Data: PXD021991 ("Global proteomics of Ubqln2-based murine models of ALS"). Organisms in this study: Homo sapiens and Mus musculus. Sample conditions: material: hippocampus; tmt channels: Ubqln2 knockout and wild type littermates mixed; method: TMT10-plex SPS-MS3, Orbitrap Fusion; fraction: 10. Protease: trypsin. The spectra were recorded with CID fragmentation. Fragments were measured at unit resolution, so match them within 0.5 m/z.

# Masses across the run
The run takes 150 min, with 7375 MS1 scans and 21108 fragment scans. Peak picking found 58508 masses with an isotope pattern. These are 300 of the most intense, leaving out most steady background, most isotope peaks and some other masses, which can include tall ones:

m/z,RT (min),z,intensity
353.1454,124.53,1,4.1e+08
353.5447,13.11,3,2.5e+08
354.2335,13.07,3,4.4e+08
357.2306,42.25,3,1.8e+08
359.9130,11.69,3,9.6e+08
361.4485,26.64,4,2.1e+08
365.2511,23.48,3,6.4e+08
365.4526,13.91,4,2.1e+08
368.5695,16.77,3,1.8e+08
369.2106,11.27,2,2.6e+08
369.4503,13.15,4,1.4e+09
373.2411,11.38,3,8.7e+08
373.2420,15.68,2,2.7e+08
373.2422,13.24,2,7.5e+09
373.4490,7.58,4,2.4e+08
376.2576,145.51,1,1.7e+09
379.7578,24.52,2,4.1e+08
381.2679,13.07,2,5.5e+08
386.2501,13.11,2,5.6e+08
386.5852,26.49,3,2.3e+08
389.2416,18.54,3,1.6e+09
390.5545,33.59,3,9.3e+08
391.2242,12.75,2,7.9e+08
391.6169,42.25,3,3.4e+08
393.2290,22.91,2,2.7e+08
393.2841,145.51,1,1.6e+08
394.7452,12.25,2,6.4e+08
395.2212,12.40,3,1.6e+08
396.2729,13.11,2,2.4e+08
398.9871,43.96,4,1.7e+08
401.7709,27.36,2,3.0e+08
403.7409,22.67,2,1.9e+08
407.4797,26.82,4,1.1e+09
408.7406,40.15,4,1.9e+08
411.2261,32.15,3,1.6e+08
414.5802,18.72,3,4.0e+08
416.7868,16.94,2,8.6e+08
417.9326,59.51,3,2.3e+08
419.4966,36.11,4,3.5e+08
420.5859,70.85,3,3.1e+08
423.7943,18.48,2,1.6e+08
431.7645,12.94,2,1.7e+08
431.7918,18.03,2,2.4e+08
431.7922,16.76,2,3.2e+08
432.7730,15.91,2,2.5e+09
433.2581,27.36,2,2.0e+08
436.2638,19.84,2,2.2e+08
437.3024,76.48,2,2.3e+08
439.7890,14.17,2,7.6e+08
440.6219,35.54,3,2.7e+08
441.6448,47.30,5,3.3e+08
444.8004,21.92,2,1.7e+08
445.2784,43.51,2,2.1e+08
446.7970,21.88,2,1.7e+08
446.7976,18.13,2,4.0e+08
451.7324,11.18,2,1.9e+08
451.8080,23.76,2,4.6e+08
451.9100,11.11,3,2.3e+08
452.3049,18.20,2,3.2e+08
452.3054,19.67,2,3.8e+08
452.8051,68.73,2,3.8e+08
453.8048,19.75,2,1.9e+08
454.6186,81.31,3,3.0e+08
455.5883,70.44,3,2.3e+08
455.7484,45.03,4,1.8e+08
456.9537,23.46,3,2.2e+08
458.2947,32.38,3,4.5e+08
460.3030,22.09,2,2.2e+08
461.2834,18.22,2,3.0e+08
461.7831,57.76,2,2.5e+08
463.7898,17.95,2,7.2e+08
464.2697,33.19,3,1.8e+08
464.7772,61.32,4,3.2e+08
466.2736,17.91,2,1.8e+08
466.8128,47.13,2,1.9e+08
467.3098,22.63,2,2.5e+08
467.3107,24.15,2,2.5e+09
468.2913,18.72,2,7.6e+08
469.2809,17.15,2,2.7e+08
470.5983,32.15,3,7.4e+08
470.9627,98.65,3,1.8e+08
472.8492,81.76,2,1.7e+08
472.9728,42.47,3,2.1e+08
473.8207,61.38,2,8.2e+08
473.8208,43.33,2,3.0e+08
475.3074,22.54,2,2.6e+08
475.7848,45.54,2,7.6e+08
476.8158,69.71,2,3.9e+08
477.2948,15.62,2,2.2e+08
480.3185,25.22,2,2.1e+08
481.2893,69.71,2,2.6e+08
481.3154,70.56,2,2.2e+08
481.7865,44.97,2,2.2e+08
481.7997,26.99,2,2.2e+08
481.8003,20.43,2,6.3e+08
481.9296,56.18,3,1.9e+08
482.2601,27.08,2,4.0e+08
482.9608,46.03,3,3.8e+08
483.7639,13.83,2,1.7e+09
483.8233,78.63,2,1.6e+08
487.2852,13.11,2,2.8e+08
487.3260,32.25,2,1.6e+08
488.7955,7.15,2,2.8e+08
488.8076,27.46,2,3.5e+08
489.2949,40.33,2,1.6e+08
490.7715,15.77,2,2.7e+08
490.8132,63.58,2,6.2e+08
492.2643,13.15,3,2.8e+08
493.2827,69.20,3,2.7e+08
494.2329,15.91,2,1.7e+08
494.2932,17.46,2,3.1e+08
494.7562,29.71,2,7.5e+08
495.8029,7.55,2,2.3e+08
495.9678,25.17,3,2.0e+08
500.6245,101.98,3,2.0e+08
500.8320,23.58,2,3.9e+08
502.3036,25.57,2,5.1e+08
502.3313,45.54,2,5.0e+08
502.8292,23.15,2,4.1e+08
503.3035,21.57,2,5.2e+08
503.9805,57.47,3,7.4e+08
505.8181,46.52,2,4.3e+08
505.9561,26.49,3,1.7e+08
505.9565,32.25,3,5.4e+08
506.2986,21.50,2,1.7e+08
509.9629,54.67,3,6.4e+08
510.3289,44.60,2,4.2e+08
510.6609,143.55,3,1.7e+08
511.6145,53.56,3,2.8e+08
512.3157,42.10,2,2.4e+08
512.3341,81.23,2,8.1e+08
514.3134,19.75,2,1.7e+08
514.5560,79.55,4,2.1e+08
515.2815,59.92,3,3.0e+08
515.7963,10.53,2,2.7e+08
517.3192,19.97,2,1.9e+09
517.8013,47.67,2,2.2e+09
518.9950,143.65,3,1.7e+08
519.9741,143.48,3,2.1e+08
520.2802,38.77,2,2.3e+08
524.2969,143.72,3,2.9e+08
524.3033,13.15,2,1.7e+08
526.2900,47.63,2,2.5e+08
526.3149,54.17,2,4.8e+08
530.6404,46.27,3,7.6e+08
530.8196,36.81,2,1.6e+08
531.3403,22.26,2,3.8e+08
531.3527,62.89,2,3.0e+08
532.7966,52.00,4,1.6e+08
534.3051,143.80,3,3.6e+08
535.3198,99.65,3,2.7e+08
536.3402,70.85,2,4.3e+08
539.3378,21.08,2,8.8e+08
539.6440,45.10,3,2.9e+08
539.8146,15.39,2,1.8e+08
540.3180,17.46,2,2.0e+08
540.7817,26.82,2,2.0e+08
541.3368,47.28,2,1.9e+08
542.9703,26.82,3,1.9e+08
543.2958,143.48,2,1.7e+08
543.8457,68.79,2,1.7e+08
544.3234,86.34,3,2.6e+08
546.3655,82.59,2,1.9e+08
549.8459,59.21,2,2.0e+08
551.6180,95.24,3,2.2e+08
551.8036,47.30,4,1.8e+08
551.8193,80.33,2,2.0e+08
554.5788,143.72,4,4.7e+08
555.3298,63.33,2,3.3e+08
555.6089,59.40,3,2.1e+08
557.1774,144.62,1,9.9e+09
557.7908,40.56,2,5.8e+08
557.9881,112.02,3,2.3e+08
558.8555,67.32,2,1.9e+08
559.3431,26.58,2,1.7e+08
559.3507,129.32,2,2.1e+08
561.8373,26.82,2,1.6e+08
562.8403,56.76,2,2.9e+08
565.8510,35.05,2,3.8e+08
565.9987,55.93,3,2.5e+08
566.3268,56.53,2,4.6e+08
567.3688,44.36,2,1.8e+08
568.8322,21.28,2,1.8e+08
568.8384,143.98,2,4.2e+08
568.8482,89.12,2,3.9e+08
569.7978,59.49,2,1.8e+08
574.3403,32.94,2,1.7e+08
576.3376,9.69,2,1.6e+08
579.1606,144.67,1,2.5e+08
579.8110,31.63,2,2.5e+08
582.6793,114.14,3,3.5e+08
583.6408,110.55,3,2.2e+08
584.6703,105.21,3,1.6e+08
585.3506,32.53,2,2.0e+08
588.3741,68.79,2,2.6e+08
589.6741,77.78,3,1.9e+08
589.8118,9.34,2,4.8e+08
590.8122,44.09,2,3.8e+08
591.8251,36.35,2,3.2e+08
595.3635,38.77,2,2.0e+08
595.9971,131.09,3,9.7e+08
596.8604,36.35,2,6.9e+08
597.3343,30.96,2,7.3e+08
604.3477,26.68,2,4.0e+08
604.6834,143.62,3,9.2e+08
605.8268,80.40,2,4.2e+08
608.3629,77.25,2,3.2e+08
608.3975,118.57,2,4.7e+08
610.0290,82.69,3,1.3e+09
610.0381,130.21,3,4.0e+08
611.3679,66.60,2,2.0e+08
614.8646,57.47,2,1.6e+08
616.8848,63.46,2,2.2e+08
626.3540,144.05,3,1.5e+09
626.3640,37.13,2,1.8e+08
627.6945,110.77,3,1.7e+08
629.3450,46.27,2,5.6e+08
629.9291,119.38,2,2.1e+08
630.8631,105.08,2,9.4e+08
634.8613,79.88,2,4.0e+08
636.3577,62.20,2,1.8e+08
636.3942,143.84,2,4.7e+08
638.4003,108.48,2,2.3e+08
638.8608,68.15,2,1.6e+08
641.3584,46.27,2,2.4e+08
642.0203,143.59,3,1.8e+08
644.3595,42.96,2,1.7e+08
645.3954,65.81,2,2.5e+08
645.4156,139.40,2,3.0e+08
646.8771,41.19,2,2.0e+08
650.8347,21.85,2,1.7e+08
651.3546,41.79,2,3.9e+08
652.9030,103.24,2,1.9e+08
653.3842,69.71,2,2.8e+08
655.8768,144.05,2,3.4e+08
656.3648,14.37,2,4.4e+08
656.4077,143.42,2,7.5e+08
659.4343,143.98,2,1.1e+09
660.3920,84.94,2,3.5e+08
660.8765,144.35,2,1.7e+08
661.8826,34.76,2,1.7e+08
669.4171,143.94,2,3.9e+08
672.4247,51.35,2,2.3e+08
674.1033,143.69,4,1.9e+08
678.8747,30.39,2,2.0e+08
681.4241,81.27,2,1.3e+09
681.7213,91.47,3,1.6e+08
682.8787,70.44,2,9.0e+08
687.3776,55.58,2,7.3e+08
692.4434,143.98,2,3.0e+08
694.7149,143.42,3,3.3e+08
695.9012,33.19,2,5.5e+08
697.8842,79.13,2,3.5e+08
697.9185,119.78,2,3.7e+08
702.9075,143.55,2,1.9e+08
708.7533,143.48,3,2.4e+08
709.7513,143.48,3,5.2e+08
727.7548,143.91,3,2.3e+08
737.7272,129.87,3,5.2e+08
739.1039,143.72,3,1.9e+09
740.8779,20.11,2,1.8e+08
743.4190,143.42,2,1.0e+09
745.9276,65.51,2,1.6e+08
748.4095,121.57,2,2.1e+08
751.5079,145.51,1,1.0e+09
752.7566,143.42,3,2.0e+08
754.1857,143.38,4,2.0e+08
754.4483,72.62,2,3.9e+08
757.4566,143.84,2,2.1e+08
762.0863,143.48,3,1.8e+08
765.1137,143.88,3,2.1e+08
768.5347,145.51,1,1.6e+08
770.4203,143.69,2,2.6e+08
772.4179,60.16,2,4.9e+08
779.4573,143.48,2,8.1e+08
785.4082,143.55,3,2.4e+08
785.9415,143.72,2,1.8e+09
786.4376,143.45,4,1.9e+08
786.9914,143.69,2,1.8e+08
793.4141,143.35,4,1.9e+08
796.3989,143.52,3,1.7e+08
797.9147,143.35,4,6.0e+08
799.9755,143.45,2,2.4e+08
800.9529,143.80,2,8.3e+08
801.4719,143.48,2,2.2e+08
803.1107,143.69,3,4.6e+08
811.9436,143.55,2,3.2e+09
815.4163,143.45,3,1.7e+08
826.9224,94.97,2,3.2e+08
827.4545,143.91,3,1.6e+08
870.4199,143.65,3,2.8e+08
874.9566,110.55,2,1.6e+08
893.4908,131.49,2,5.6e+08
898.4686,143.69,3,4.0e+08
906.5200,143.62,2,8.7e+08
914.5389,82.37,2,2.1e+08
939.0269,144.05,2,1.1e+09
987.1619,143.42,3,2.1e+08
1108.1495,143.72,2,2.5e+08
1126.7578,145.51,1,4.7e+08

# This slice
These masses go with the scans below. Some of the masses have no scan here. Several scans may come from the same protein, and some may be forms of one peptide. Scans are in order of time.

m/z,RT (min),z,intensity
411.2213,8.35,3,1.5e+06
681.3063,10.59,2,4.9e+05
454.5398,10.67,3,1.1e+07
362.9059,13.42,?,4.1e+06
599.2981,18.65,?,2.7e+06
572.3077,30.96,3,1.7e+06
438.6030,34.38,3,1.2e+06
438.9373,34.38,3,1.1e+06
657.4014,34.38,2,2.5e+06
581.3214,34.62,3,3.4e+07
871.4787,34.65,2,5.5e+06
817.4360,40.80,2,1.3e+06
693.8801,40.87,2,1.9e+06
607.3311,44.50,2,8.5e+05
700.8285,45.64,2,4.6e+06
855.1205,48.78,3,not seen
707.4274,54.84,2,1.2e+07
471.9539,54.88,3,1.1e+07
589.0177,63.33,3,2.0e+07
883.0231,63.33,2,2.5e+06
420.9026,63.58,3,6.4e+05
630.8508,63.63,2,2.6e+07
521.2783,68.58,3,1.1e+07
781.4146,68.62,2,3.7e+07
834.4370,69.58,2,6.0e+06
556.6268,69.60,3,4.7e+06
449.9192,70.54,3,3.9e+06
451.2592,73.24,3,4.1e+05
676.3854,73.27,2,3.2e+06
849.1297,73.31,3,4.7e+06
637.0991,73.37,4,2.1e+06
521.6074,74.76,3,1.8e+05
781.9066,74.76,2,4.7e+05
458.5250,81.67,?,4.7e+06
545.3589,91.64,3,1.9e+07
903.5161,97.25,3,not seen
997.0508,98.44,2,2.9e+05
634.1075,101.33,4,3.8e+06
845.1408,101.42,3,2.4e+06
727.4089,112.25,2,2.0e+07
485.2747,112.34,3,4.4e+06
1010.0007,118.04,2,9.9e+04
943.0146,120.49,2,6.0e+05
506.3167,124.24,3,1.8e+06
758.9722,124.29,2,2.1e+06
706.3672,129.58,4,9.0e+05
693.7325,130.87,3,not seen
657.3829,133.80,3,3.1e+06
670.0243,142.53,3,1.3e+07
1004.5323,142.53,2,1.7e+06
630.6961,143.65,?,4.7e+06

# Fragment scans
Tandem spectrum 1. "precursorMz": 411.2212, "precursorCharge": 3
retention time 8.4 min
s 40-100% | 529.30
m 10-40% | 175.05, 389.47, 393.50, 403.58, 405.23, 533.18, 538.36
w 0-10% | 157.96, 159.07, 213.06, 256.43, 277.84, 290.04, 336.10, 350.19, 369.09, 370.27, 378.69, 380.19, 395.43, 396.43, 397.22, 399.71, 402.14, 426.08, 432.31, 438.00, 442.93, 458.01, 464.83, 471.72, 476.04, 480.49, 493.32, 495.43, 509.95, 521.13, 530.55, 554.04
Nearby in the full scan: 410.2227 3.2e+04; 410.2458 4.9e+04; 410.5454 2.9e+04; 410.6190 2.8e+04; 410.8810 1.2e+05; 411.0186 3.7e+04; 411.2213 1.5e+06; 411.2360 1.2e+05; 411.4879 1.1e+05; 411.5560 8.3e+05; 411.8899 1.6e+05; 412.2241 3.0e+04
Assigned peaks: {"175.05": "y1", "290.04": "y2", "476.04": "y3", "533.18": "y4", "350.19": "b4(2+)", "378.69": "b5(2+)", "471.72": "b6(2+)", "529.30": "b7(2+)", "405.23": "prec-H2O(3+)"}
Likeliest peptide: [TMT6plex]-RGQQGWDR, 0.99

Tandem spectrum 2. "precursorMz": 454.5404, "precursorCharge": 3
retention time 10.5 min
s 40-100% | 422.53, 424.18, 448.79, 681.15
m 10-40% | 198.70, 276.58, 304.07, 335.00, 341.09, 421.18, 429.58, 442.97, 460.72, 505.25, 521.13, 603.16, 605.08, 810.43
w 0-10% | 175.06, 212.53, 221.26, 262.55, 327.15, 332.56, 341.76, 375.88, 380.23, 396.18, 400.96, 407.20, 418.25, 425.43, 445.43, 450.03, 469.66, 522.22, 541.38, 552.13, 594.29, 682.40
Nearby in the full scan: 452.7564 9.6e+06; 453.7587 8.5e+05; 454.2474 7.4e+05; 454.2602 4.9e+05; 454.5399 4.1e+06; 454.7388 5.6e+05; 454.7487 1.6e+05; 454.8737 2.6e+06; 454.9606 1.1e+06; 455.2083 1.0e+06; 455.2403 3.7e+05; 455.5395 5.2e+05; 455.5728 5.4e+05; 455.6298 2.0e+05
Assigned peaks: {"175.06": "y1", "335.00": "y2", "521.13": "y3", "681.15": "y4", "469.66": "y6(2+)", "424.18": "b2", "212.53": "b2(2+)", "552.13": "b3", "276.58": "b3(2+)", "421.18": "b5(2+)", "594.29": "b7(2+)", "460.72": "y6-H2O(2+)", "505.25": "b6-H2O(2+)", "396.18": "a2", "341.09": "y4(2+) or b4(2+)", "448.79": "prec-H2O(3+)", "522.22": "y3 isotope"}
Likeliest peptide: [TMT6plex]-GHQEC[Carbamidomethyl]WC[Carbamidomethyl]R, 0.99

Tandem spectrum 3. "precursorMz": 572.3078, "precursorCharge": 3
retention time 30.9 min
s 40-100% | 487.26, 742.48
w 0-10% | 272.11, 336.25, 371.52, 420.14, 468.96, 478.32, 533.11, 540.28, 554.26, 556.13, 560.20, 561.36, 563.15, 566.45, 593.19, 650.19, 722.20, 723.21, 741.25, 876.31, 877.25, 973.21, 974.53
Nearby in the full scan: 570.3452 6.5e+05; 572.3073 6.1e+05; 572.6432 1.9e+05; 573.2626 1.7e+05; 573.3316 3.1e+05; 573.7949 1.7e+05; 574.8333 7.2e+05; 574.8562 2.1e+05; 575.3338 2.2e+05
Assigned peaks: {"272.11": "y2", "593.19": "y5", "650.19": "y6", "876.31": "y8", "336.25": "b5(2+)", "742.48": "b6", "420.14": "b7(2+)", "556.13": "b4-H2O", "487.26": "y9(2+) or b3", "877.25": "y8 isotope"}
Likeliest peptide: [TMT6plex]-VASSPAPPEGPSHPR, 0.90

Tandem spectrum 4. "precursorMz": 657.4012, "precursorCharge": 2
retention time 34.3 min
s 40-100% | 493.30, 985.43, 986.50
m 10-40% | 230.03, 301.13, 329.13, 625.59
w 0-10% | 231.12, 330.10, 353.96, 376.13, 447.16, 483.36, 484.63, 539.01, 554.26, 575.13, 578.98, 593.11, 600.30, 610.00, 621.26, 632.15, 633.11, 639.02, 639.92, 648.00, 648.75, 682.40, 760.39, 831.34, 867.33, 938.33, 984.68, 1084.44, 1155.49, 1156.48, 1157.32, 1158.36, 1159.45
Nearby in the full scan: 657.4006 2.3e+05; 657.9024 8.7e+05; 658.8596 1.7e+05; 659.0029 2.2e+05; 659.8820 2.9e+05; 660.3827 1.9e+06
Assigned peaks: {"376.13": "y1", "447.16": "y2", "575.13": "y3", "632.15": "y4", "760.39": "y5", "831.34": "y6", "985.43": "y8", "493.30": "y8(2+)", "329.13": "b1", "554.26": "b4", "682.40": "b5", "867.33": "b7", "938.33": "b8", "301.13": "a1", "633.11": "y4 isotope", "986.50": "y8 isotope"}
Likeliest peptide: [TMT6plex]-VPGAQGQAK[TMT6plex], 0.99

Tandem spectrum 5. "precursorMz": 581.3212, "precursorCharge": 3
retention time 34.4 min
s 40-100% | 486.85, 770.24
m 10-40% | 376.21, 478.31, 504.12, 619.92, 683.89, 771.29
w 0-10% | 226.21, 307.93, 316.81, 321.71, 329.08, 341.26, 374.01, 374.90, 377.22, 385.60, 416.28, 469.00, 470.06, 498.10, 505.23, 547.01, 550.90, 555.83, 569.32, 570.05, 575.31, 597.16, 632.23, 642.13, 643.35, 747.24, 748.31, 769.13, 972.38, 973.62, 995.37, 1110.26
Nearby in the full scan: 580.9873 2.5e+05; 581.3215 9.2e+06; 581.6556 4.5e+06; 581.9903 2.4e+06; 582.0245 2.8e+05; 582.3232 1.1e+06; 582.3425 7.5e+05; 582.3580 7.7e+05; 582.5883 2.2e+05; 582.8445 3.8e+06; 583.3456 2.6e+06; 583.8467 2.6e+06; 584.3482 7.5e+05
Assigned peaks: {"376.21": "y1", "504.12": "y2", "632.23": "y3", "747.24": "y4", "374.01": "y4(2+)", "972.38": "y6", "486.85": "y6(2+)", "550.90": "y7(2+)", "329.08": "b1", "642.13": "b4", "770.24": "b5", "385.60": "b5(2+)", "995.37": "b7", "498.10": "b7(2+)", "555.83": "b8(2+)", "619.92": "b9(2+)", "683.89": "b10(2+)", "478.31": "y6-NH3(2+)", "575.31": "prec-H2O(3+)", "377.22": "y1 isotope", "505.23": "y2 isotope", "748.31": "y4 isotope", "771.29": "b5 isotope"}
Likeliest peptide: [TMT6plex]-VSPEQPQDQQK[TMT6plex], 0.99

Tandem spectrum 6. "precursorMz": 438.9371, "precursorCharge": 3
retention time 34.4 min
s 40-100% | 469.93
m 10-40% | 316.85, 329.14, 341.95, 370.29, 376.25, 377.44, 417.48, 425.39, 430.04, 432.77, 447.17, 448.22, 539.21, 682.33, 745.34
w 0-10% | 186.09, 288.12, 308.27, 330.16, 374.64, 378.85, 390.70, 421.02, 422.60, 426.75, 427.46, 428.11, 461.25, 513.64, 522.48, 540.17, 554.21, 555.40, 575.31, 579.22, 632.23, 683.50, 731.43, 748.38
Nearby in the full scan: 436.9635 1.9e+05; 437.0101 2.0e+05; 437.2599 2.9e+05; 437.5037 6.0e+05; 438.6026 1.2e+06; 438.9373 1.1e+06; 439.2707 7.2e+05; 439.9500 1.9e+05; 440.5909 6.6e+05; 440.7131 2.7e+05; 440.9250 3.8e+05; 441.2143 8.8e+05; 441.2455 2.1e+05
Assigned peaks: {"376.25": "y1", "447.17": "y2", "575.31": "y3", "288.12": "y3(2+)", "632.23": "y4", "316.85": "y4(2+)", "329.14": "b1", "554.21": "b4", "682.33": "b5", "341.95": "b5(2+)", "370.29": "b6(2+)", "469.93": "b8(2+)", "425.39": "b7-H2O(2+)", "432.77": "prec-H2O(3+)", "377.44": "y1 isotope", "448.22": "y2 isotope"}
Likeliest peptide: [TMT6plex]-VPGAQGQAK[TMT6plex] isolated at M+1, 0.99

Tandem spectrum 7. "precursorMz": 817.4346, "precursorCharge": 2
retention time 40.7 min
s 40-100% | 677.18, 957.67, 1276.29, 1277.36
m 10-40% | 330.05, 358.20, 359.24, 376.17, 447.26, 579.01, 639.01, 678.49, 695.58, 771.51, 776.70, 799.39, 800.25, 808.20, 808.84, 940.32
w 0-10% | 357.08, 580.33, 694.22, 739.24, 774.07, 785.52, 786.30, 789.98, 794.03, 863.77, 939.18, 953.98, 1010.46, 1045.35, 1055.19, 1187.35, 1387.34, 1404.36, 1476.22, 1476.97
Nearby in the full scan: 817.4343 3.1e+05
Assigned peaks: {"376.17": "y1", "447.26": "y2", "677.18": "y4", "1276.29": "y11", "639.01": "y11(2+)", "358.20": "b1", "771.51": "b6", "957.67": "b8", "1187.35": "b10", "940.32": "b8-NH3", "330.05": "a1", "808.20": "prec-H2O(2+)", "1277.36": "y11 isotope"}
Likeliest peptide: [TMT6plex]-QPGMGAADTEAK[TMT6plex], 0.90

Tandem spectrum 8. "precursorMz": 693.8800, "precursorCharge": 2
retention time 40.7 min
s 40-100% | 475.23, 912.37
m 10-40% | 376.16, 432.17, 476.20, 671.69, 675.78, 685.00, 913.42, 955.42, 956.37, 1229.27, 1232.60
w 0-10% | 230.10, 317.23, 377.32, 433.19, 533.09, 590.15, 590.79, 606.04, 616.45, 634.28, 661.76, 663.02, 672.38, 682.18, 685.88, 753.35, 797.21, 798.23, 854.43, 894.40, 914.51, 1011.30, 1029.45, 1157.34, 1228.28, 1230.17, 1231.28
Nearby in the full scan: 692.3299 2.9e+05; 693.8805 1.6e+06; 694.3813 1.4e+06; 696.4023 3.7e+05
Assigned peaks: {"376.16": "y1", "475.23": "y2", "590.15": "y3", "753.35": "y4", "854.43": "y5", "955.42": "y6", "317.23": "b1", "432.17": "b2", "533.09": "b3", "634.28": "b4", "797.21": "b5", "912.37": "b6", "1011.30": "b7", "894.40": "b6-H2O", "685.00": "prec-H2O(2+)", "433.19": "b2 isotope", "476.20": "y2 isotope", "798.23": "b5 isotope", "913.42": "b6 isotope", "956.37": "y6 isotope"}
Likeliest peptide: [TMT6plex]-SDTTYDVK[TMT6plex], 0.99

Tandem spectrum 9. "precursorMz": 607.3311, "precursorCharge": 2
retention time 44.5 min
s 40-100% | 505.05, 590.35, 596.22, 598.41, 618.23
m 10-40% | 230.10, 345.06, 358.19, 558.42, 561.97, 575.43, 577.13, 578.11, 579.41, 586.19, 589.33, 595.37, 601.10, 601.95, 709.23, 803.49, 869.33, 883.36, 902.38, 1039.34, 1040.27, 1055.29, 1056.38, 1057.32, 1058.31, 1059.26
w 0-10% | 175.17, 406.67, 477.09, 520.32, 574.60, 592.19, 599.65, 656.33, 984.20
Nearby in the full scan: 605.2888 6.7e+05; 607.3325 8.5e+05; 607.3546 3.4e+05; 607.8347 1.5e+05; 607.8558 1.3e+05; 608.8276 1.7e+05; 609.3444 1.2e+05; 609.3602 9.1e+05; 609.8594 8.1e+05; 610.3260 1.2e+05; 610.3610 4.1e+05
Assigned peaks: {"596.22": "y6", "709.23": "y7", "869.33": "y8", "345.06": "b1", "505.05": "b2", "618.23": "b3", "883.36": "b6", "1039.34": "b8", "477.09": "a2", "590.35": "a3", "598.41": "prec-H2O(2+)", "1040.27": "b8 isotope"}
Likeliest peptide: [TMT6plex]-DC[Carbamidomethyl]LPPAGVR, 0.99

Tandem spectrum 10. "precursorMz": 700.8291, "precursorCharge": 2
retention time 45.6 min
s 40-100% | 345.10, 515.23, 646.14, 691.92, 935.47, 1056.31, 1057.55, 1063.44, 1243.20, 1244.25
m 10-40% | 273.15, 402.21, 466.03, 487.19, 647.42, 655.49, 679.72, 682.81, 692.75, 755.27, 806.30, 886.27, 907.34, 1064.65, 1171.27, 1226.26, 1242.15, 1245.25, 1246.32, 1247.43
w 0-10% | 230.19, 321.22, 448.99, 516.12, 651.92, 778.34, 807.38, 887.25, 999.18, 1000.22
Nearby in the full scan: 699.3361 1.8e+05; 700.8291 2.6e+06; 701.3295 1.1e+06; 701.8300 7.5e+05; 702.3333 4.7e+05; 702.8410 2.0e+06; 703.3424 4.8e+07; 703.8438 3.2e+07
Assigned peaks: {"466.03": "y3", "755.27": "y5", "886.27": "y6", "1056.31": "y8", "345.10": "b1", "402.21": "b2", "515.23": "b3", "646.14": "b4", "806.30": "b5", "935.47": "b6", "1063.44": "b7", "448.99": "y3-NH3", "487.19": "a3", "778.34": "a5", "907.34": "a6", "691.92": "prec-H2O(2+)", "516.12": "b3 isotope", "807.38": "b5 isotope", "887.25": "y6 isotope"}
Likeliest peptide: [TMT6plex]-DGLMC[Carbamidomethyl]EQYR, 0.99

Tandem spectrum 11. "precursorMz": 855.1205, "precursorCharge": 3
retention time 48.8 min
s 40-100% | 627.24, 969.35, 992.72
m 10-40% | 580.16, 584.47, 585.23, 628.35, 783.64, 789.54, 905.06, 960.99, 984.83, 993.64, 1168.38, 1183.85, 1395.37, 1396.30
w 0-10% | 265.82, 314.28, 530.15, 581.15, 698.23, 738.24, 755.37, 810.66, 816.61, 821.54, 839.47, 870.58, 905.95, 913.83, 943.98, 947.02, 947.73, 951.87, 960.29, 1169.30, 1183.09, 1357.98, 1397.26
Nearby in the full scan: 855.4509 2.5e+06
Assigned peaks: {"530.15": "y3", "265.82": "y3(2+)", "627.24": "y4", "314.28": "y4(2+)", "755.37": "y5", "1168.38": "y9", "943.98": "y17(2+)", "992.72": "y18(2+)", "1183.09": "y21(2+)", "789.54": "y21(3+)", "821.54": "y22(3+)", "580.16": "b5", "1395.37": "b14", "698.23": "b14(2+)", "810.66": "b16(2+)", "839.47": "b17(2+)", "905.06": "b18(2+)", "969.35": "b19(2+)", "581.15": "b5 isotope", "628.35": "y4 isotope", "1169.30": "y9 isotope", "1396.30": "b14 isotope"}
Likeliest peptide: TPPQRPPPQGGPGQPQGMQPPGK[TMT6plex], 0.90

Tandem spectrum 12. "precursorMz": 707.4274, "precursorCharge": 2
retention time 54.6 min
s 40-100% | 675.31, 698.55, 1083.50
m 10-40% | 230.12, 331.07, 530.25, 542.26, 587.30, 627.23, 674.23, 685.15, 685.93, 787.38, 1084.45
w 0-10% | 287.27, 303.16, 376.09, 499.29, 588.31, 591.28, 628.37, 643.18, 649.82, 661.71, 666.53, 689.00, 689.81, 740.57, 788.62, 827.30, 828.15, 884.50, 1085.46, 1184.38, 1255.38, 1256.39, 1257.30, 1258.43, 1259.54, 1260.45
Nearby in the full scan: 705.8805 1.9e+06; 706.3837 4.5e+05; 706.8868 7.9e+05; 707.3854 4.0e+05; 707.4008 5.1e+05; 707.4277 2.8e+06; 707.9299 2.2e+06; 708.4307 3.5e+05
Assigned peaks: {"376.09": "y1", "530.25": "y3", "587.30": "y4", "674.23": "y5", "787.38": "y6", "1083.50": "y9", "542.26": "y9(2+)", "331.07": "b1", "499.29": "b3", "627.23": "b4", "827.30": "b6", "884.50": "b7", "303.16": "a1", "698.55": "prec-H2O(2+)", "588.31": "y4 isotope", "628.37": "b4 isotope", "1084.45": "y9 isotope"}
Likeliest peptide: [TMT6plex]-TPAQLSGPGK[TMT6plex], 0.99

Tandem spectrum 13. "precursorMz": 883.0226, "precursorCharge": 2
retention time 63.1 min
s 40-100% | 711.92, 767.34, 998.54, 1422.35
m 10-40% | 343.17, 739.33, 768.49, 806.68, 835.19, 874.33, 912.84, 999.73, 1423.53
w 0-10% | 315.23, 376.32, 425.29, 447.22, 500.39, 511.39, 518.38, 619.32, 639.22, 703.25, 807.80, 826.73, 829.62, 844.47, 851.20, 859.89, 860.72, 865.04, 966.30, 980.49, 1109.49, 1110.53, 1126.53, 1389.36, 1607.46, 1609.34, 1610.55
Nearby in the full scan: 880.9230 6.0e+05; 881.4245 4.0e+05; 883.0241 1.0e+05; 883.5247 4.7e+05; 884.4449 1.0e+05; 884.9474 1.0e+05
Assigned peaks: {"376.32": "y1", "447.22": "y2", "518.38": "y3", "619.32": "y4", "844.47": "y6", "998.54": "y8", "1126.53": "y9", "1422.35": "y12", "711.92": "y12(2+)", "343.17": "b1", "511.39": "b3", "639.22": "b4", "767.34": "b5", "980.49": "y8-H2O", "1109.49": "y9-NH3", "315.23": "a1", "739.33": "a5", "768.49": "b5 isotope", "999.73": "y8 isotope", "1110.53": "y9-NH3 isotope", "1423.53": "y12 isotope"}
Likeliest peptide: [TMT6plex]-LPAQQPGPQTAAK[TMT6plex], 0.99

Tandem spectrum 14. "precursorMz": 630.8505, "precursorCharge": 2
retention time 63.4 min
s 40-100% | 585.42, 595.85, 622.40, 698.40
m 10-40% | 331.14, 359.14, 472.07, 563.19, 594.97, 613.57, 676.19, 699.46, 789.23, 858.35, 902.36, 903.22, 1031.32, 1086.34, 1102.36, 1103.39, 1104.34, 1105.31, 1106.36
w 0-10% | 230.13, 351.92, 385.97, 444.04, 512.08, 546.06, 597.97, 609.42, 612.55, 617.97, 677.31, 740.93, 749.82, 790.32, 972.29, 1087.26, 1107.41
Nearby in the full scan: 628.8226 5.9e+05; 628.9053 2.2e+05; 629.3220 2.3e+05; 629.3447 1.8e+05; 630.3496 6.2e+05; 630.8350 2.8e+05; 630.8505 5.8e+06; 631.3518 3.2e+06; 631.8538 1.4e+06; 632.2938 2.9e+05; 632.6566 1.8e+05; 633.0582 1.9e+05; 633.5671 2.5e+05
Assigned peaks: {"563.19": "y4", "676.19": "y5", "789.23": "y6", "902.36": "y7", "359.14": "b1", "472.07": "b2", "585.42": "b3", "698.40": "b4", "858.35": "b5", "972.29": "b6", "1086.34": "b7", "385.97": "y3-NH3", "546.06": "y4-NH3", "331.14": "a1", "444.04": "a2", "677.31": "y5 isotope", "699.46": "b4 isotope", "790.32": "y6 isotope", "903.22": "y7 isotope", "1087.26": "b7 isotope"}
Likeliest peptide: [TMT6plex]-ELLLC[Carbamidomethyl]NNR, 0.99

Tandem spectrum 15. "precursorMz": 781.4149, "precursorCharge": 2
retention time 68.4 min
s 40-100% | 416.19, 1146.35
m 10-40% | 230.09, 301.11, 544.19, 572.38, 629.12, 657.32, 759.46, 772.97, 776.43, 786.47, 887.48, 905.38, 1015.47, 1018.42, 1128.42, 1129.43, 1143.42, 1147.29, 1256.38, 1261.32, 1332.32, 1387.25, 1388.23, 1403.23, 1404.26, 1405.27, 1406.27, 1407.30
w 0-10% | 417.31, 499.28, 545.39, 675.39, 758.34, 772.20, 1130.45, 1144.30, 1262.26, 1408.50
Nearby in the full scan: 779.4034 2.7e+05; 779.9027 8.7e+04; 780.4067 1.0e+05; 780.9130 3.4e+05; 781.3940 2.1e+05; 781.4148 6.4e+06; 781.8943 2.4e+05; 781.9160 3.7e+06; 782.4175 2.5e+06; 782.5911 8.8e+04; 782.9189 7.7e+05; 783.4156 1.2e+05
Assigned peaks: {"675.39": "y5", "776.43": "y6", "905.38": "y7", "1018.42": "y8", "1146.35": "y9", "1261.32": "y10", "301.11": "b1", "416.19": "b2", "544.19": "b3", "657.32": "b4", "786.47": "b5", "887.48": "b6", "1015.47": "b7", "1143.42": "b8", "1256.38": "b9", "1128.42": "y9-H2O", "1129.43": "y9-NH3", "758.34": "y6-H2O or a5", "772.20": "prec-H2O(2+)", "417.31": "b2 isotope", "545.39": "b3 isotope", "1130.45": "y9-NH3 isotope", "1144.30": "b8 isotope", "1147.29": "y9 isotope", "1262.26": "y10 isotope"}
Likeliest peptide: [TMT6plex]-ADQIETQQLMR, 0.99

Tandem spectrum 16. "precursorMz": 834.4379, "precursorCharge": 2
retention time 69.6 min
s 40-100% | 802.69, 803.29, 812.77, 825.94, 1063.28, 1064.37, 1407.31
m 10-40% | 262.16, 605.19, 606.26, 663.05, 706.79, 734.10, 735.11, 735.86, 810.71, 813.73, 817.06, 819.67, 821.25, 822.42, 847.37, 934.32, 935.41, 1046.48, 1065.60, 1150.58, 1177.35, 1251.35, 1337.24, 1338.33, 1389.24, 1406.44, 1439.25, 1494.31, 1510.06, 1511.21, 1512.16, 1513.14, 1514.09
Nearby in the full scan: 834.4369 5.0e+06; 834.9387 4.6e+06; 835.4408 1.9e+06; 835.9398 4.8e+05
Assigned peaks: {"262.16": "y2", "605.19": "y5", "821.25": "y7", "606.26": "b4", "663.05": "b5", "847.37": "b7", "1063.28": "b9", "1406.44": "b12", "734.10": "y6 or b6", "934.32": "y8 or b8"}
Likeliest peptide: [TMT6plex]-TSTSGAISELTESR, 0.99

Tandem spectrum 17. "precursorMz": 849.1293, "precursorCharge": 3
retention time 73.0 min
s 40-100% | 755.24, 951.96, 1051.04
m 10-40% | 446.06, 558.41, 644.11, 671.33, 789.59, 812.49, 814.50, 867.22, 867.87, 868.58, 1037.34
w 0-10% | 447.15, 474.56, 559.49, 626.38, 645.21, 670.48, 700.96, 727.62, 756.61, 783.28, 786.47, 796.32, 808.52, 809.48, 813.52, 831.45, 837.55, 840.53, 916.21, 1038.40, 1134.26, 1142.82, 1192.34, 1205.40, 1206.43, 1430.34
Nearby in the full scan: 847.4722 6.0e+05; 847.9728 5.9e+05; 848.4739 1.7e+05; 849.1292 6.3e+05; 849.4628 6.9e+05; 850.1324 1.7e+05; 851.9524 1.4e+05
Assigned peaks: {"446.06": "y5", "644.11": "y7", "812.49": "y9", "1037.34": "y11", "1205.40": "y13", "558.41": "b9(2+)", "671.33": "b11(2+)", "755.24": "b13(2+)", "867.87": "b15(2+)", "951.96": "b17(2+)", "1051.04": "b19(2+)", "1142.82": "b21(2+)", "1192.34": "b22(2+)", "447.15": "y5 isotope", "645.21": "y7 isotope", "813.52": "y9 isotope"}
Likeliest peptide: [TMT6plex]-RPPPAQAPAPQPAPQPAPTPSVGS, 0.90

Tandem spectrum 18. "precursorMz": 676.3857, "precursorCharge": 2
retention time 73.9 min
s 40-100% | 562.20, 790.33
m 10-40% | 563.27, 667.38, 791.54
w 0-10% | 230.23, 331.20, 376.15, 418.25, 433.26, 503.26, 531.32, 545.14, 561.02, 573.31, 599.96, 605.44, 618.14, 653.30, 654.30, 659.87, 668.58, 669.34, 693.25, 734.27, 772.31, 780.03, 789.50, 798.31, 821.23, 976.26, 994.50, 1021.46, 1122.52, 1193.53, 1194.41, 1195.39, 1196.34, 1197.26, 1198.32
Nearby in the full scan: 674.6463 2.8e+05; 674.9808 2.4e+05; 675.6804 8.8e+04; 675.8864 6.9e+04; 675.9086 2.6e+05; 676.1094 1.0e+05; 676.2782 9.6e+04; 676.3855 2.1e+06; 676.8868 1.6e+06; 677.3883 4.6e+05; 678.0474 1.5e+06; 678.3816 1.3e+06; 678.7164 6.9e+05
Assigned peaks: {"376.15": "y1", "562.20": "y2", "734.27": "y4", "821.23": "y5", "1021.46": "y7", "331.20": "b1", "418.25": "b2", "531.32": "b3", "618.14": "b4", "790.33": "b6", "976.26": "b7", "545.14": "y2-NH3", "772.31": "b6-H2O", "503.26": "a3", "667.38": "prec-H2O(2+)", "563.27": "y2 isotope"}
Likeliest peptide: [TMT6plex]-TSISGN[Deamidated]WK[TMT6plex], 0.99

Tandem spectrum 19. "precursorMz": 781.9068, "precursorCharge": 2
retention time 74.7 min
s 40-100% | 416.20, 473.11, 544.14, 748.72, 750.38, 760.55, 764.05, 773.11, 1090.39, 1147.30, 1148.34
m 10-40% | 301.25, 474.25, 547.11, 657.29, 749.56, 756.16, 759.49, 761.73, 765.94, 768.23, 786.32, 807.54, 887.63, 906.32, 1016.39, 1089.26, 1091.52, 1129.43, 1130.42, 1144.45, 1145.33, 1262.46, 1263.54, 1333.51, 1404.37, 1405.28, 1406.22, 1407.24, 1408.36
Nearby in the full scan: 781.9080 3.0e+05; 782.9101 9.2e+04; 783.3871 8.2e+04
Relative to scan 15, the neutral mass is about 0.98 Da heavier. The peaks in common include that scan's b1, b2, b3, b4 and b5.
Assigned peaks: {"547.11": "y4", "906.32": "y7", "1147.30": "y9", "1262.46": "y10", "301.25": "b1", "416.20": "b2", "544.14": "b3", "657.29": "b4", "786.32": "b5", "1016.39": "b7", "1144.45": "b8", "1129.43": "y9-H2O", "768.23": "b5-H2O", "773.11": "prec-H2O(2+)", "1145.33": "b8 isotope", "1148.34": "y9 isotope", "1263.54": "y10 isotope"}
Likeliest peptide: [TMT6plex]-ADQIETQ[Deamidated]QLMR, 0.95

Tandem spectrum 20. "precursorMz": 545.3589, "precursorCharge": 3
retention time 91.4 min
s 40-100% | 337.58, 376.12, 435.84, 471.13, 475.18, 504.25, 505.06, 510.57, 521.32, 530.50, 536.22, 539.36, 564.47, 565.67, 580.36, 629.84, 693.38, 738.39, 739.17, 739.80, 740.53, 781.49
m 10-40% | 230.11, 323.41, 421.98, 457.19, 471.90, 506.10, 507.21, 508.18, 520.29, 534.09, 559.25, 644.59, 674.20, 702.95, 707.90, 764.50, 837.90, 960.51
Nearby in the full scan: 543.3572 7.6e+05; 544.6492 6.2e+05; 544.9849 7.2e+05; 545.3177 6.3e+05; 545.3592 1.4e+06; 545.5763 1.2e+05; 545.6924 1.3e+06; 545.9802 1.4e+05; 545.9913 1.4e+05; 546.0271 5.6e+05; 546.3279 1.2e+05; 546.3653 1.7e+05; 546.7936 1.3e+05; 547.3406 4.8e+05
Assigned peaks: {"376.12": "y1", "475.18": "y2", "693.38": "y4", "764.50": "y5", "960.51": "y7", "674.20": "b2", "337.58": "b2(2+)", "435.84": "b4(2+)", "471.13": "b5(2+)", "580.36": "b7(2+)", "629.84": "b8(2+)", "457.19": "y2-H2O", "539.36": "prec-H2O(3+)"}
Likeliest peptide: [TMT6plex]-SK[TMT6plex]PVAFAVK[TMT6plex], 0.99

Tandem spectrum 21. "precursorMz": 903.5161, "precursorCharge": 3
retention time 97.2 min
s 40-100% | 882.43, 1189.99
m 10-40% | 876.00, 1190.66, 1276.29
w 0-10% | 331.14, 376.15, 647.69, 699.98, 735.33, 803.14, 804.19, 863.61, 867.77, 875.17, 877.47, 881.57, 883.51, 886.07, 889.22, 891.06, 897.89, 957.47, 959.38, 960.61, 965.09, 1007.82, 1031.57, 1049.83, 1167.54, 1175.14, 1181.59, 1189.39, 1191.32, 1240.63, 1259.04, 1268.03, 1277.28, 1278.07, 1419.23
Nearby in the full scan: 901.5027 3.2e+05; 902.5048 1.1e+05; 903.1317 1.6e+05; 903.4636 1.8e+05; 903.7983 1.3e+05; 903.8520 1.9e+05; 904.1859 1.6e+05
Assigned peaks: none made
Likeliest peptide: no peptide assigned

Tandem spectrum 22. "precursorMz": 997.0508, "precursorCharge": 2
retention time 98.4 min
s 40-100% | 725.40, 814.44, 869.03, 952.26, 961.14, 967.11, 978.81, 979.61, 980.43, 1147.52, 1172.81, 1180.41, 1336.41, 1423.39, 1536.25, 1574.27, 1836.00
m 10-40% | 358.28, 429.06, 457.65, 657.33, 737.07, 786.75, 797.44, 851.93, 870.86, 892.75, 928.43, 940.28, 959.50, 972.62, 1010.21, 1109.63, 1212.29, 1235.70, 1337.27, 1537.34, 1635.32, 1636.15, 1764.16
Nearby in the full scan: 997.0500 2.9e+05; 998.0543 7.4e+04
Assigned peaks: {"725.40": "y6", "1010.21": "y9", "1180.41": "y11", "1336.41": "y13", "1423.39": "y14", "358.28": "b1", "657.33": "b4", "429.06": "a2", "1337.27": "y13 isotope"}
Likeliest peptide: [TMT6plex]-QVISGVGISTPQYSTAR, 0.99

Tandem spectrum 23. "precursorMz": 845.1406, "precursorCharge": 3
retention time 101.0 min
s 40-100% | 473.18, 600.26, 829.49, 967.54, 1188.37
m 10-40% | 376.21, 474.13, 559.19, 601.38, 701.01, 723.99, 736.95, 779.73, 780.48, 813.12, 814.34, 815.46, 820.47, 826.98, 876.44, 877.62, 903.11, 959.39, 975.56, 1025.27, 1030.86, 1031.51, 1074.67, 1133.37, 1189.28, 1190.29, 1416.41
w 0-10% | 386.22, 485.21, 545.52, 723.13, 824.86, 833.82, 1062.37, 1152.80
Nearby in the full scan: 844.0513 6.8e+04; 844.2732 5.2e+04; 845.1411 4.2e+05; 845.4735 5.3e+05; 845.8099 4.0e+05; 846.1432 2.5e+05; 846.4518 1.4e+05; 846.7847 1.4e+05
Assigned peaks: {"376.21": "y1", "473.18": "y2", "876.44": "y5", "975.56": "y6", "1062.37": "y7", "1133.37": "y8", "967.54": "y13(2+)", "1025.27": "y14(2+)", "1074.67": "y15(2+)", "386.22": "b2", "485.21": "b3", "600.26": "b4", "701.01": "b9(2+)", "779.73": "b11(2+)", "829.49": "b12(2+)", "903.11": "b13(2+)", "1030.86": "b15(2+)", "820.47": "b12-H2O(2+)", "474.13": "y2 isotope", "877.62": "y5 isotope"}
Likeliest peptide: [TMT6plex]-GVVDC[Carbamidomethyl]K[TMT6plex]PGEASVFQQPK[TMT6plex], 0.99

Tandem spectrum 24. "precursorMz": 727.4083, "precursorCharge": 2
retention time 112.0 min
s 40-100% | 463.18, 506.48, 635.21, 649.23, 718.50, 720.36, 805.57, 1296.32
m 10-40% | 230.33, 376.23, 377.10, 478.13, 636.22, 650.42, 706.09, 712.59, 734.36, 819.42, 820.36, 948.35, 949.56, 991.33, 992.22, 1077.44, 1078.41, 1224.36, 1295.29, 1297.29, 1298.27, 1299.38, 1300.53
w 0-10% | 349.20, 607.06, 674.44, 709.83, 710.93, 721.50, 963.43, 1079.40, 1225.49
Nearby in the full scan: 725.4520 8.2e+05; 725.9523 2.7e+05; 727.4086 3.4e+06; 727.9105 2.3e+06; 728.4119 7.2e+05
Assigned peaks: {"376.23": "y1", "463.18": "y2", "649.23": "y3", "720.36": "y4", "819.42": "y5", "948.35": "y6", "1077.44": "y7", "377.10": "b1", "635.21": "b3", "734.36": "b4", "991.33": "b6", "349.20": "a1", "478.13": "a2", "963.43": "a6", "718.50": "prec-H2O(2+)", "636.22": "b3 isotope", "650.42": "y3 isotope", "721.50": "y4 isotope", "820.36": "y5 isotope", "992.22": "b6 isotope"}
Likeliest peptide: [TMT6plex]-FEEVAWSK[TMT6plex], 0.99

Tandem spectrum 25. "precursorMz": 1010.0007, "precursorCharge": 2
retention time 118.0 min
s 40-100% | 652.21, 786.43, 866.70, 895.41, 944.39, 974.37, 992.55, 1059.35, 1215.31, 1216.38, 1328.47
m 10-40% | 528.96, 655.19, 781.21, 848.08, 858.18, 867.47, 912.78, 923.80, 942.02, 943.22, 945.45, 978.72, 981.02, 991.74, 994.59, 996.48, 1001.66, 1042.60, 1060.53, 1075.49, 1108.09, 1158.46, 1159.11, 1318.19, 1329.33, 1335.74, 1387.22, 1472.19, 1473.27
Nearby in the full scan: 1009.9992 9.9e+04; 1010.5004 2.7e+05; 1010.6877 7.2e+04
Assigned peaks: {"652.21": "y3", "781.21": "y4", "944.39": "y5", "1059.35": "y6", "1158.46": "y7", "1215.31": "y8", "1328.47": "y9", "866.70": "y13(2+)", "895.41": "y14(2+)", "923.80": "y15(2+)", "974.37": "y16(2+)", "1075.49": "b12", "528.96": "b6-H2O", "945.45": "y5 isotope", "1060.53": "y6 isotope", "1216.38": "y8 isotope", "1329.33": "y9 isotope"}
Likeliest peptide: ATGGPYGSLGVDYEFEK[TMT6plex], 0.99

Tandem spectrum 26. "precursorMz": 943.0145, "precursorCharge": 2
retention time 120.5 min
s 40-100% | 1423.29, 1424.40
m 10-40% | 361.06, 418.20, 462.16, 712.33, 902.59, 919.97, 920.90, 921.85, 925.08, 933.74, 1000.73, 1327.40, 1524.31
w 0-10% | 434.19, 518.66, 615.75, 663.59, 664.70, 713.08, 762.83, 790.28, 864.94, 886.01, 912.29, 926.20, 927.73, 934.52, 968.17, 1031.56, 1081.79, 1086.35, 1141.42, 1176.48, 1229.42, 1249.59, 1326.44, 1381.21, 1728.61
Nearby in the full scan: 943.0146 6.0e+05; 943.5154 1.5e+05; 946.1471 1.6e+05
Assigned peaks: {"1229.42": "y12", "1326.44": "y13", "663.59": "y13(2+)", "1423.29": "y14", "712.33": "y14(2+)", "762.83": "y15(2+)", "361.06": "b1", "462.16": "b2", "434.19": "a2", "933.74": "prec-H2O(2+)", "1424.40": "y14 isotope"}
Likeliest peptide: [TMT6plex]-MTPPPGPQYGVGSVLR, 0.90

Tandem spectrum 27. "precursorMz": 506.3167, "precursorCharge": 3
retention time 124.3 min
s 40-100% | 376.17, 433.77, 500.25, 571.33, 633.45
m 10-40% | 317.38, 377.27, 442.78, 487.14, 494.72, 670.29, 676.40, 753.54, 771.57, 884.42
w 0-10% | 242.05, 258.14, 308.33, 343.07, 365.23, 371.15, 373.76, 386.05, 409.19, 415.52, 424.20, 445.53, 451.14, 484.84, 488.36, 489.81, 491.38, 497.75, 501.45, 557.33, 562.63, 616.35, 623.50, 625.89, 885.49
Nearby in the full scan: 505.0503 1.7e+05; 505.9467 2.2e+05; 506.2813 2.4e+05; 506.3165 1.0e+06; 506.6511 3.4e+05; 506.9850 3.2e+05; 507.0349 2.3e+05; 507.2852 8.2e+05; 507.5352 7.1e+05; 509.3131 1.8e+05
Assigned peaks: {"376.17": "y1", "633.45": "y3", "317.38": "y3(2+)", "373.76": "y4(2+)", "424.20": "y5(2+)", "557.33": "b3", "670.29": "b4", "771.57": "b5", "884.42": "b6", "442.78": "b6(2+)", "571.33": "b8(2+)", "487.14": "y2-H2O", "616.35": "y3-NH3", "753.54": "b5-H2O", "433.77": "b6-H2O(2+)", "497.75": "b7-H2O(2+)", "500.25": "prec-H2O(3+)", "377.27": "y1 isotope", "885.49": "b6 isotope"}
Likeliest peptide: [TMT6plex]-DVILTLQEK[TMT6plex], 0.98

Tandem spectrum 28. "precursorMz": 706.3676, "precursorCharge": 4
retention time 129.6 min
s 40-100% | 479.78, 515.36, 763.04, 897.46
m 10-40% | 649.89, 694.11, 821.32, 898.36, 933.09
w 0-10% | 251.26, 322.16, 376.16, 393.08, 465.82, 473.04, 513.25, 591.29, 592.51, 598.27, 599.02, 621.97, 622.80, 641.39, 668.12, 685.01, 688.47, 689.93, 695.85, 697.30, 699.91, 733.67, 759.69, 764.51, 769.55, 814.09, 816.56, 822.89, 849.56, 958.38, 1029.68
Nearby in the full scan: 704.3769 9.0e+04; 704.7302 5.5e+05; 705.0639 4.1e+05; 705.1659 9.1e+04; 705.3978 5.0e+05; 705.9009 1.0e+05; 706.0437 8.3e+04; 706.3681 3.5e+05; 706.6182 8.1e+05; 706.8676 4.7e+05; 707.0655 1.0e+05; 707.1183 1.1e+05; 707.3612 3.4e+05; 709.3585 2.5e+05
Assigned peaks: {"376.16": "y1", "513.25": "y2", "763.04": "y11(2+)", "897.46": "y14(2+)", "933.09": "y15(2+)", "393.08": "b1", "821.32": "b5", "958.38": "b6", "479.78": "b6(2+)", "515.36": "b7(2+)", "649.89": "b10(2+)", "733.67": "b12(2+)", "816.56": "b20(3+)"}
Likeliest peptide: [TMT6plex]-YLSDLHAPGDPAWQC[Carbamidomethyl]IGAQHK[TMT6plex], 0.99

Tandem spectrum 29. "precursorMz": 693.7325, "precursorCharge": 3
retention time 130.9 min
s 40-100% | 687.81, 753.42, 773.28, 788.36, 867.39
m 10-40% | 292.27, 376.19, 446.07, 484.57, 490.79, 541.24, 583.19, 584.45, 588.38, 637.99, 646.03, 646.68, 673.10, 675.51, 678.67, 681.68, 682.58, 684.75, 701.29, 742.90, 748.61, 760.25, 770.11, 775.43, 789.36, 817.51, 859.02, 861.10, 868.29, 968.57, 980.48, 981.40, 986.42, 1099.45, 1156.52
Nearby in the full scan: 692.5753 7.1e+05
Assigned peaks: {"446.07": "y4", "583.19": "y5", "292.27": "y5(2+)", "753.42": "y7", "867.39": "y8", "980.48": "y9", "490.79": "y9(2+)", "646.68": "y12(2+)", "701.29": "b4", "788.36": "b5", "986.42": "b7", "1099.45": "b8", "817.51": "b13(2+)", "541.24": "b8-H2O(2+)", "861.10": "y16(2+) or b14(2+)", "687.81": "prec-H2O(3+)", "789.36": "b5 isotope", "868.29": "y8 isotope", "981.40": "y9 isotope"}
Likeliest peptide: [TMT6plex]-EQTLSPTIINGLHSIAR, 0.99

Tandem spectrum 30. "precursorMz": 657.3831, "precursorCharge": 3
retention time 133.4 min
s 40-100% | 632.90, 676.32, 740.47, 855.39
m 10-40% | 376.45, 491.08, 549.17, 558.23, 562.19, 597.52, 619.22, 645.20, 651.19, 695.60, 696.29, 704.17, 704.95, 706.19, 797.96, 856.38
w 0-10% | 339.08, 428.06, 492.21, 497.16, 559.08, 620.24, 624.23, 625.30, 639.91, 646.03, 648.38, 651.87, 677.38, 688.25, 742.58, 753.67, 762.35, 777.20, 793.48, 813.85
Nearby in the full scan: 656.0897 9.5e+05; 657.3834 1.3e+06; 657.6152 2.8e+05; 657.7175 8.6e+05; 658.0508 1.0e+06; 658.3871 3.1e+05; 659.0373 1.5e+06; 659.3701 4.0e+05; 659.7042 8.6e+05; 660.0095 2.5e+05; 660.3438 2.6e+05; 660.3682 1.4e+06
Assigned peaks: {"491.08": "y2", "562.19": "y3", "619.22": "y4", "706.19": "y5", "777.20": "y6", "558.23": "y9(2+)", "855.39": "b6", "597.52": "b9(2+)", "632.90": "b10(2+)", "676.32": "b11(2+)", "704.95": "b12(2+)", "740.47": "b13(2+)", "688.25": "y5-H2O", "549.17": "y9-H2O(2+)", "762.35": "y13-H2O(2+)", "797.96": "b14(2+) or y14-H2O(2+)", "492.21": "y2 isotope", "620.24": "y4 isotope", "856.38": "b6 isotope"}
Likeliest peptide: [TMT6plex]-QALEALPQLASGADK[TMT6plex], 0.99

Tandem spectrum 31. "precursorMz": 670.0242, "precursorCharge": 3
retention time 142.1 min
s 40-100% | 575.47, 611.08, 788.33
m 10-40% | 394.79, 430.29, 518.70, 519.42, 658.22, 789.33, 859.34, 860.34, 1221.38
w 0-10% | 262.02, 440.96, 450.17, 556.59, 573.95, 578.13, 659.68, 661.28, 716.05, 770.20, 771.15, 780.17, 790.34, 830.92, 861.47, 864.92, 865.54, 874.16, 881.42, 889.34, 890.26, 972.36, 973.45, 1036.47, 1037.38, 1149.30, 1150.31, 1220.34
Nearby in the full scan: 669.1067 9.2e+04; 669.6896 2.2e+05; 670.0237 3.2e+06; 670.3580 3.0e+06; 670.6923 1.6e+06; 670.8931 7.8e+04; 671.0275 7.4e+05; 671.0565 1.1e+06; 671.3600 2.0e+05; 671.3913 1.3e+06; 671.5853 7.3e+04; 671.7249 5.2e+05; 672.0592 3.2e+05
Assigned peaks: {"262.02": "y2", "450.17": "y4", "578.13": "y5", "788.33": "y7", "394.79": "y7(2+)", "859.34": "y8", "430.29": "y8(2+)", "972.36": "y9", "889.34": "b6", "1036.47": "b7", "518.70": "b7(2+)", "575.47": "b8(2+)", "611.08": "b9(2+)", "864.92": "b14-H2O(2+)"}
Likeliest peptide: [TMT6plex]-SQEVTDFLAPLQTSSR, 0.99

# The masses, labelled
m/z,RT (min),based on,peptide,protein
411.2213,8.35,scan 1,[TMT6plex]-RGQQGWDR,Cit
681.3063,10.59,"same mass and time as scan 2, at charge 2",[TMT6plex]-GHQEC[Carbamidomethyl]WC[Carbamidomethyl]R,Rabggta
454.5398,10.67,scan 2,[TMT6plex]-GHQEC[Carbamidomethyl]WC[Carbamidomethyl]R,Rabggta
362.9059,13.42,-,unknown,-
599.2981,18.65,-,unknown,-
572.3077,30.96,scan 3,[TMT6plex]-VASSPAPPEGPSHPR,Cit
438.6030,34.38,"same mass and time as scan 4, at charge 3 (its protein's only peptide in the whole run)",[TMT6plex]-VPGAQGQAK[TMT6plex],Ccdc74a (rests on one peptide)
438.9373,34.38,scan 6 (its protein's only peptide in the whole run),[TMT6plex]-VPGAQGQAK[TMT6plex] isolated at M+1,Ccdc74a (rests on one peptide)
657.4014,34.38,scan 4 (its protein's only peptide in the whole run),[TMT6plex]-VPGAQGQAK[TMT6plex],Ccdc74a (rests on one peptide)
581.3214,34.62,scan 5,[TMT6plex]-VSPEQPQDQQK[TMT6plex],Pclo
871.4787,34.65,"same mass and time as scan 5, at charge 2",[TMT6plex]-VSPEQPQDQQK[TMT6plex],Pclo
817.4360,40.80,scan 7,[TMT6plex]-QPGMGAADTEAK[TMT6plex],Pclo
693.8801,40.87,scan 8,[TMT6plex]-SDTTYDVK[TMT6plex],Ptprd
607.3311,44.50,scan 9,[TMT6plex]-DC[Carbamidomethyl]LPPAGVR,Exoc2
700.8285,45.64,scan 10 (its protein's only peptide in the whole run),[TMT6plex]-DGLMC[Carbamidomethyl]EQYR,Exoc3 (rests on one peptide)
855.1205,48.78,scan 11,TPPQRPPPQGGPGQPQGMQPPGK[TMT6plex],Syn2
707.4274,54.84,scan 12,[TMT6plex]-TPAQLSGPGK[TMT6plex],Pclo
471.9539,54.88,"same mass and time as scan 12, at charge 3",[TMT6plex]-TPAQLSGPGK[TMT6plex],Pclo
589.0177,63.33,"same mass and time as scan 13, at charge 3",[TMT6plex]-LPAQQPGPQTAAK[TMT6plex],Pclo
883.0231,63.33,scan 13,[TMT6plex]-LPAQQPGPQTAAK[TMT6plex],Pclo
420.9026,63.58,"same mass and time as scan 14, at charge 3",[TMT6plex]-ELLLC[Carbamidomethyl]NNR,Rabggta
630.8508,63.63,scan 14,[TMT6plex]-ELLLC[Carbamidomethyl]NNR,Rabggta
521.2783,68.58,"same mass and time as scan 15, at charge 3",[TMT6plex]-ADQIETQQLMR,Ehd1 (or a close relative)
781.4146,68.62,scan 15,[TMT6plex]-ADQIETQQLMR,Ehd1 (or a close relative)
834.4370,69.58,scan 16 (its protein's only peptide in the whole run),[TMT6plex]-TSTSGAISELTESR,Specc1 (rests on one peptide)
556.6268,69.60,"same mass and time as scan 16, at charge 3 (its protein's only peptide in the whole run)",[TMT6plex]-TSTSGAISELTESR,Specc1 (rests on one peptide)
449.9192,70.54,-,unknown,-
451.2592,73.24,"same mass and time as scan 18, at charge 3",[TMT6plex]-TSISGN[Deamidated]WK[TMT6plex],Syn2 (or a close relative)
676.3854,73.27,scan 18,[TMT6plex]-TSISGN[Deamidated]WK[TMT6plex],Syn2 (or a close relative)
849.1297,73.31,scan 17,[TMT6plex]-RPPPAQAPAPQPAPQPAPTPSVGS,Syn2
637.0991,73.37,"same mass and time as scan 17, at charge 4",[TMT6plex]-RPPPAQAPAPQPAPQPAPTPSVGS,Syn2
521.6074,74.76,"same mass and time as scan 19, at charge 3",[TMT6plex]-ADQIETQ[Deamidated]QLMR,Ehd1 (or a close relative)
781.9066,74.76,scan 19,[TMT6plex]-ADQIETQ[Deamidated]QLMR,Ehd1 (or a close relative)
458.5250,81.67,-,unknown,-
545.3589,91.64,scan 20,[TMT6plex]-SK[TMT6plex]PVAFAVK[TMT6plex],Cacnb4
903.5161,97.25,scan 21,unknown,-
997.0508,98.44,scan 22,[TMT6plex]-QVISGVGISTPQYSTAR,Pclo
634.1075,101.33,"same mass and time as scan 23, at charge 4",[TMT6plex]-GVVDC[Carbamidomethyl]K[TMT6plex]PGEASVFQQPK[TMT6plex],Exoc2
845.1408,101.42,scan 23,[TMT6plex]-GVVDC[Carbamidomethyl]K[TMT6plex]PGEASVFQQPK[TMT6plex],Exoc2
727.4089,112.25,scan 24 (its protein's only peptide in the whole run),[TMT6plex]-FEEVAWSK[TMT6plex],Nlgn3 (or a close relative) (rests on one peptide)
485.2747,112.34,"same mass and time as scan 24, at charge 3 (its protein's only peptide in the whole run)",[TMT6plex]-FEEVAWSK[TMT6plex],Nlgn3 (or a close relative) (rests on one peptide)
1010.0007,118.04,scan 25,ATGGPYGSLGVDYEFEK[TMT6plex],Hspa12a
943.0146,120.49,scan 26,[TMT6plex]-MTPPPGPQYGVGSVLR,Pclo
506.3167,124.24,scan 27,[TMT6plex]-DVILTLQEK[TMT6plex],Frmpd4
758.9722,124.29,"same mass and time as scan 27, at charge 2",[TMT6plex]-DVILTLQEK[TMT6plex],Frmpd4
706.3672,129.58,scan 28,[TMT6plex]-YLSDLHAPGDPAWQC[Carbamidomethyl]IGAQHK[TMT6plex],Exoc2
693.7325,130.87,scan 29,[TMT6plex]-EQTLSPTIINGLHSIAR,Sec31a
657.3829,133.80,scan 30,[TMT6plex]-QALEALPQLASGADK[TMT6plex],Exoc2
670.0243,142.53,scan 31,[TMT6plex]-SQEVTDFLAPLQTSSR,Pclo
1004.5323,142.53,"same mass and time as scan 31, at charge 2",[TMT6plex]-SQEVTDFLAPLQTSSR,Pclo
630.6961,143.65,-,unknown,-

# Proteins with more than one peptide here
- Scans 1 and 3: 2 peptides of Citron Rho-interacting kinase (Cit, P49025). These scans cover residues 1484-1491 and 1963-1977 of its 2055 residues.
- Scans 2 and 14: 2 peptides of Geranylgeranyl transferase type-2 subunit alpha (Rabggta, Q9JHK4). These scans cover residues 336-343 and 512-519 of its 567 residues.
- Scans 5, 7, 12, 13, 22, 26 and 31: 7 peptides of Protein piccolo (Pclo, Q9QYX7). These scans cover residues 355-367, 374-383, 1377-1387, 2980-3012, 4016-4031 and 4919-4930 of its 5068 residues.
- Scans 9, 23, 28 and 30: 4 peptides of Exocyst complex component 2 (Exoc2, Q9D4H1). These scans cover residues 359-379, 634-650, 788-796 and 879-893 of its 924 residues.
- Scans 11, 17 and 18: 3 peptides of Synapsin-2 (Syn2, Q64332). These scans cover residues 59-82, 330-337 and 449-471 of its 586 residues. 1 of the peptides could also come from a close relative.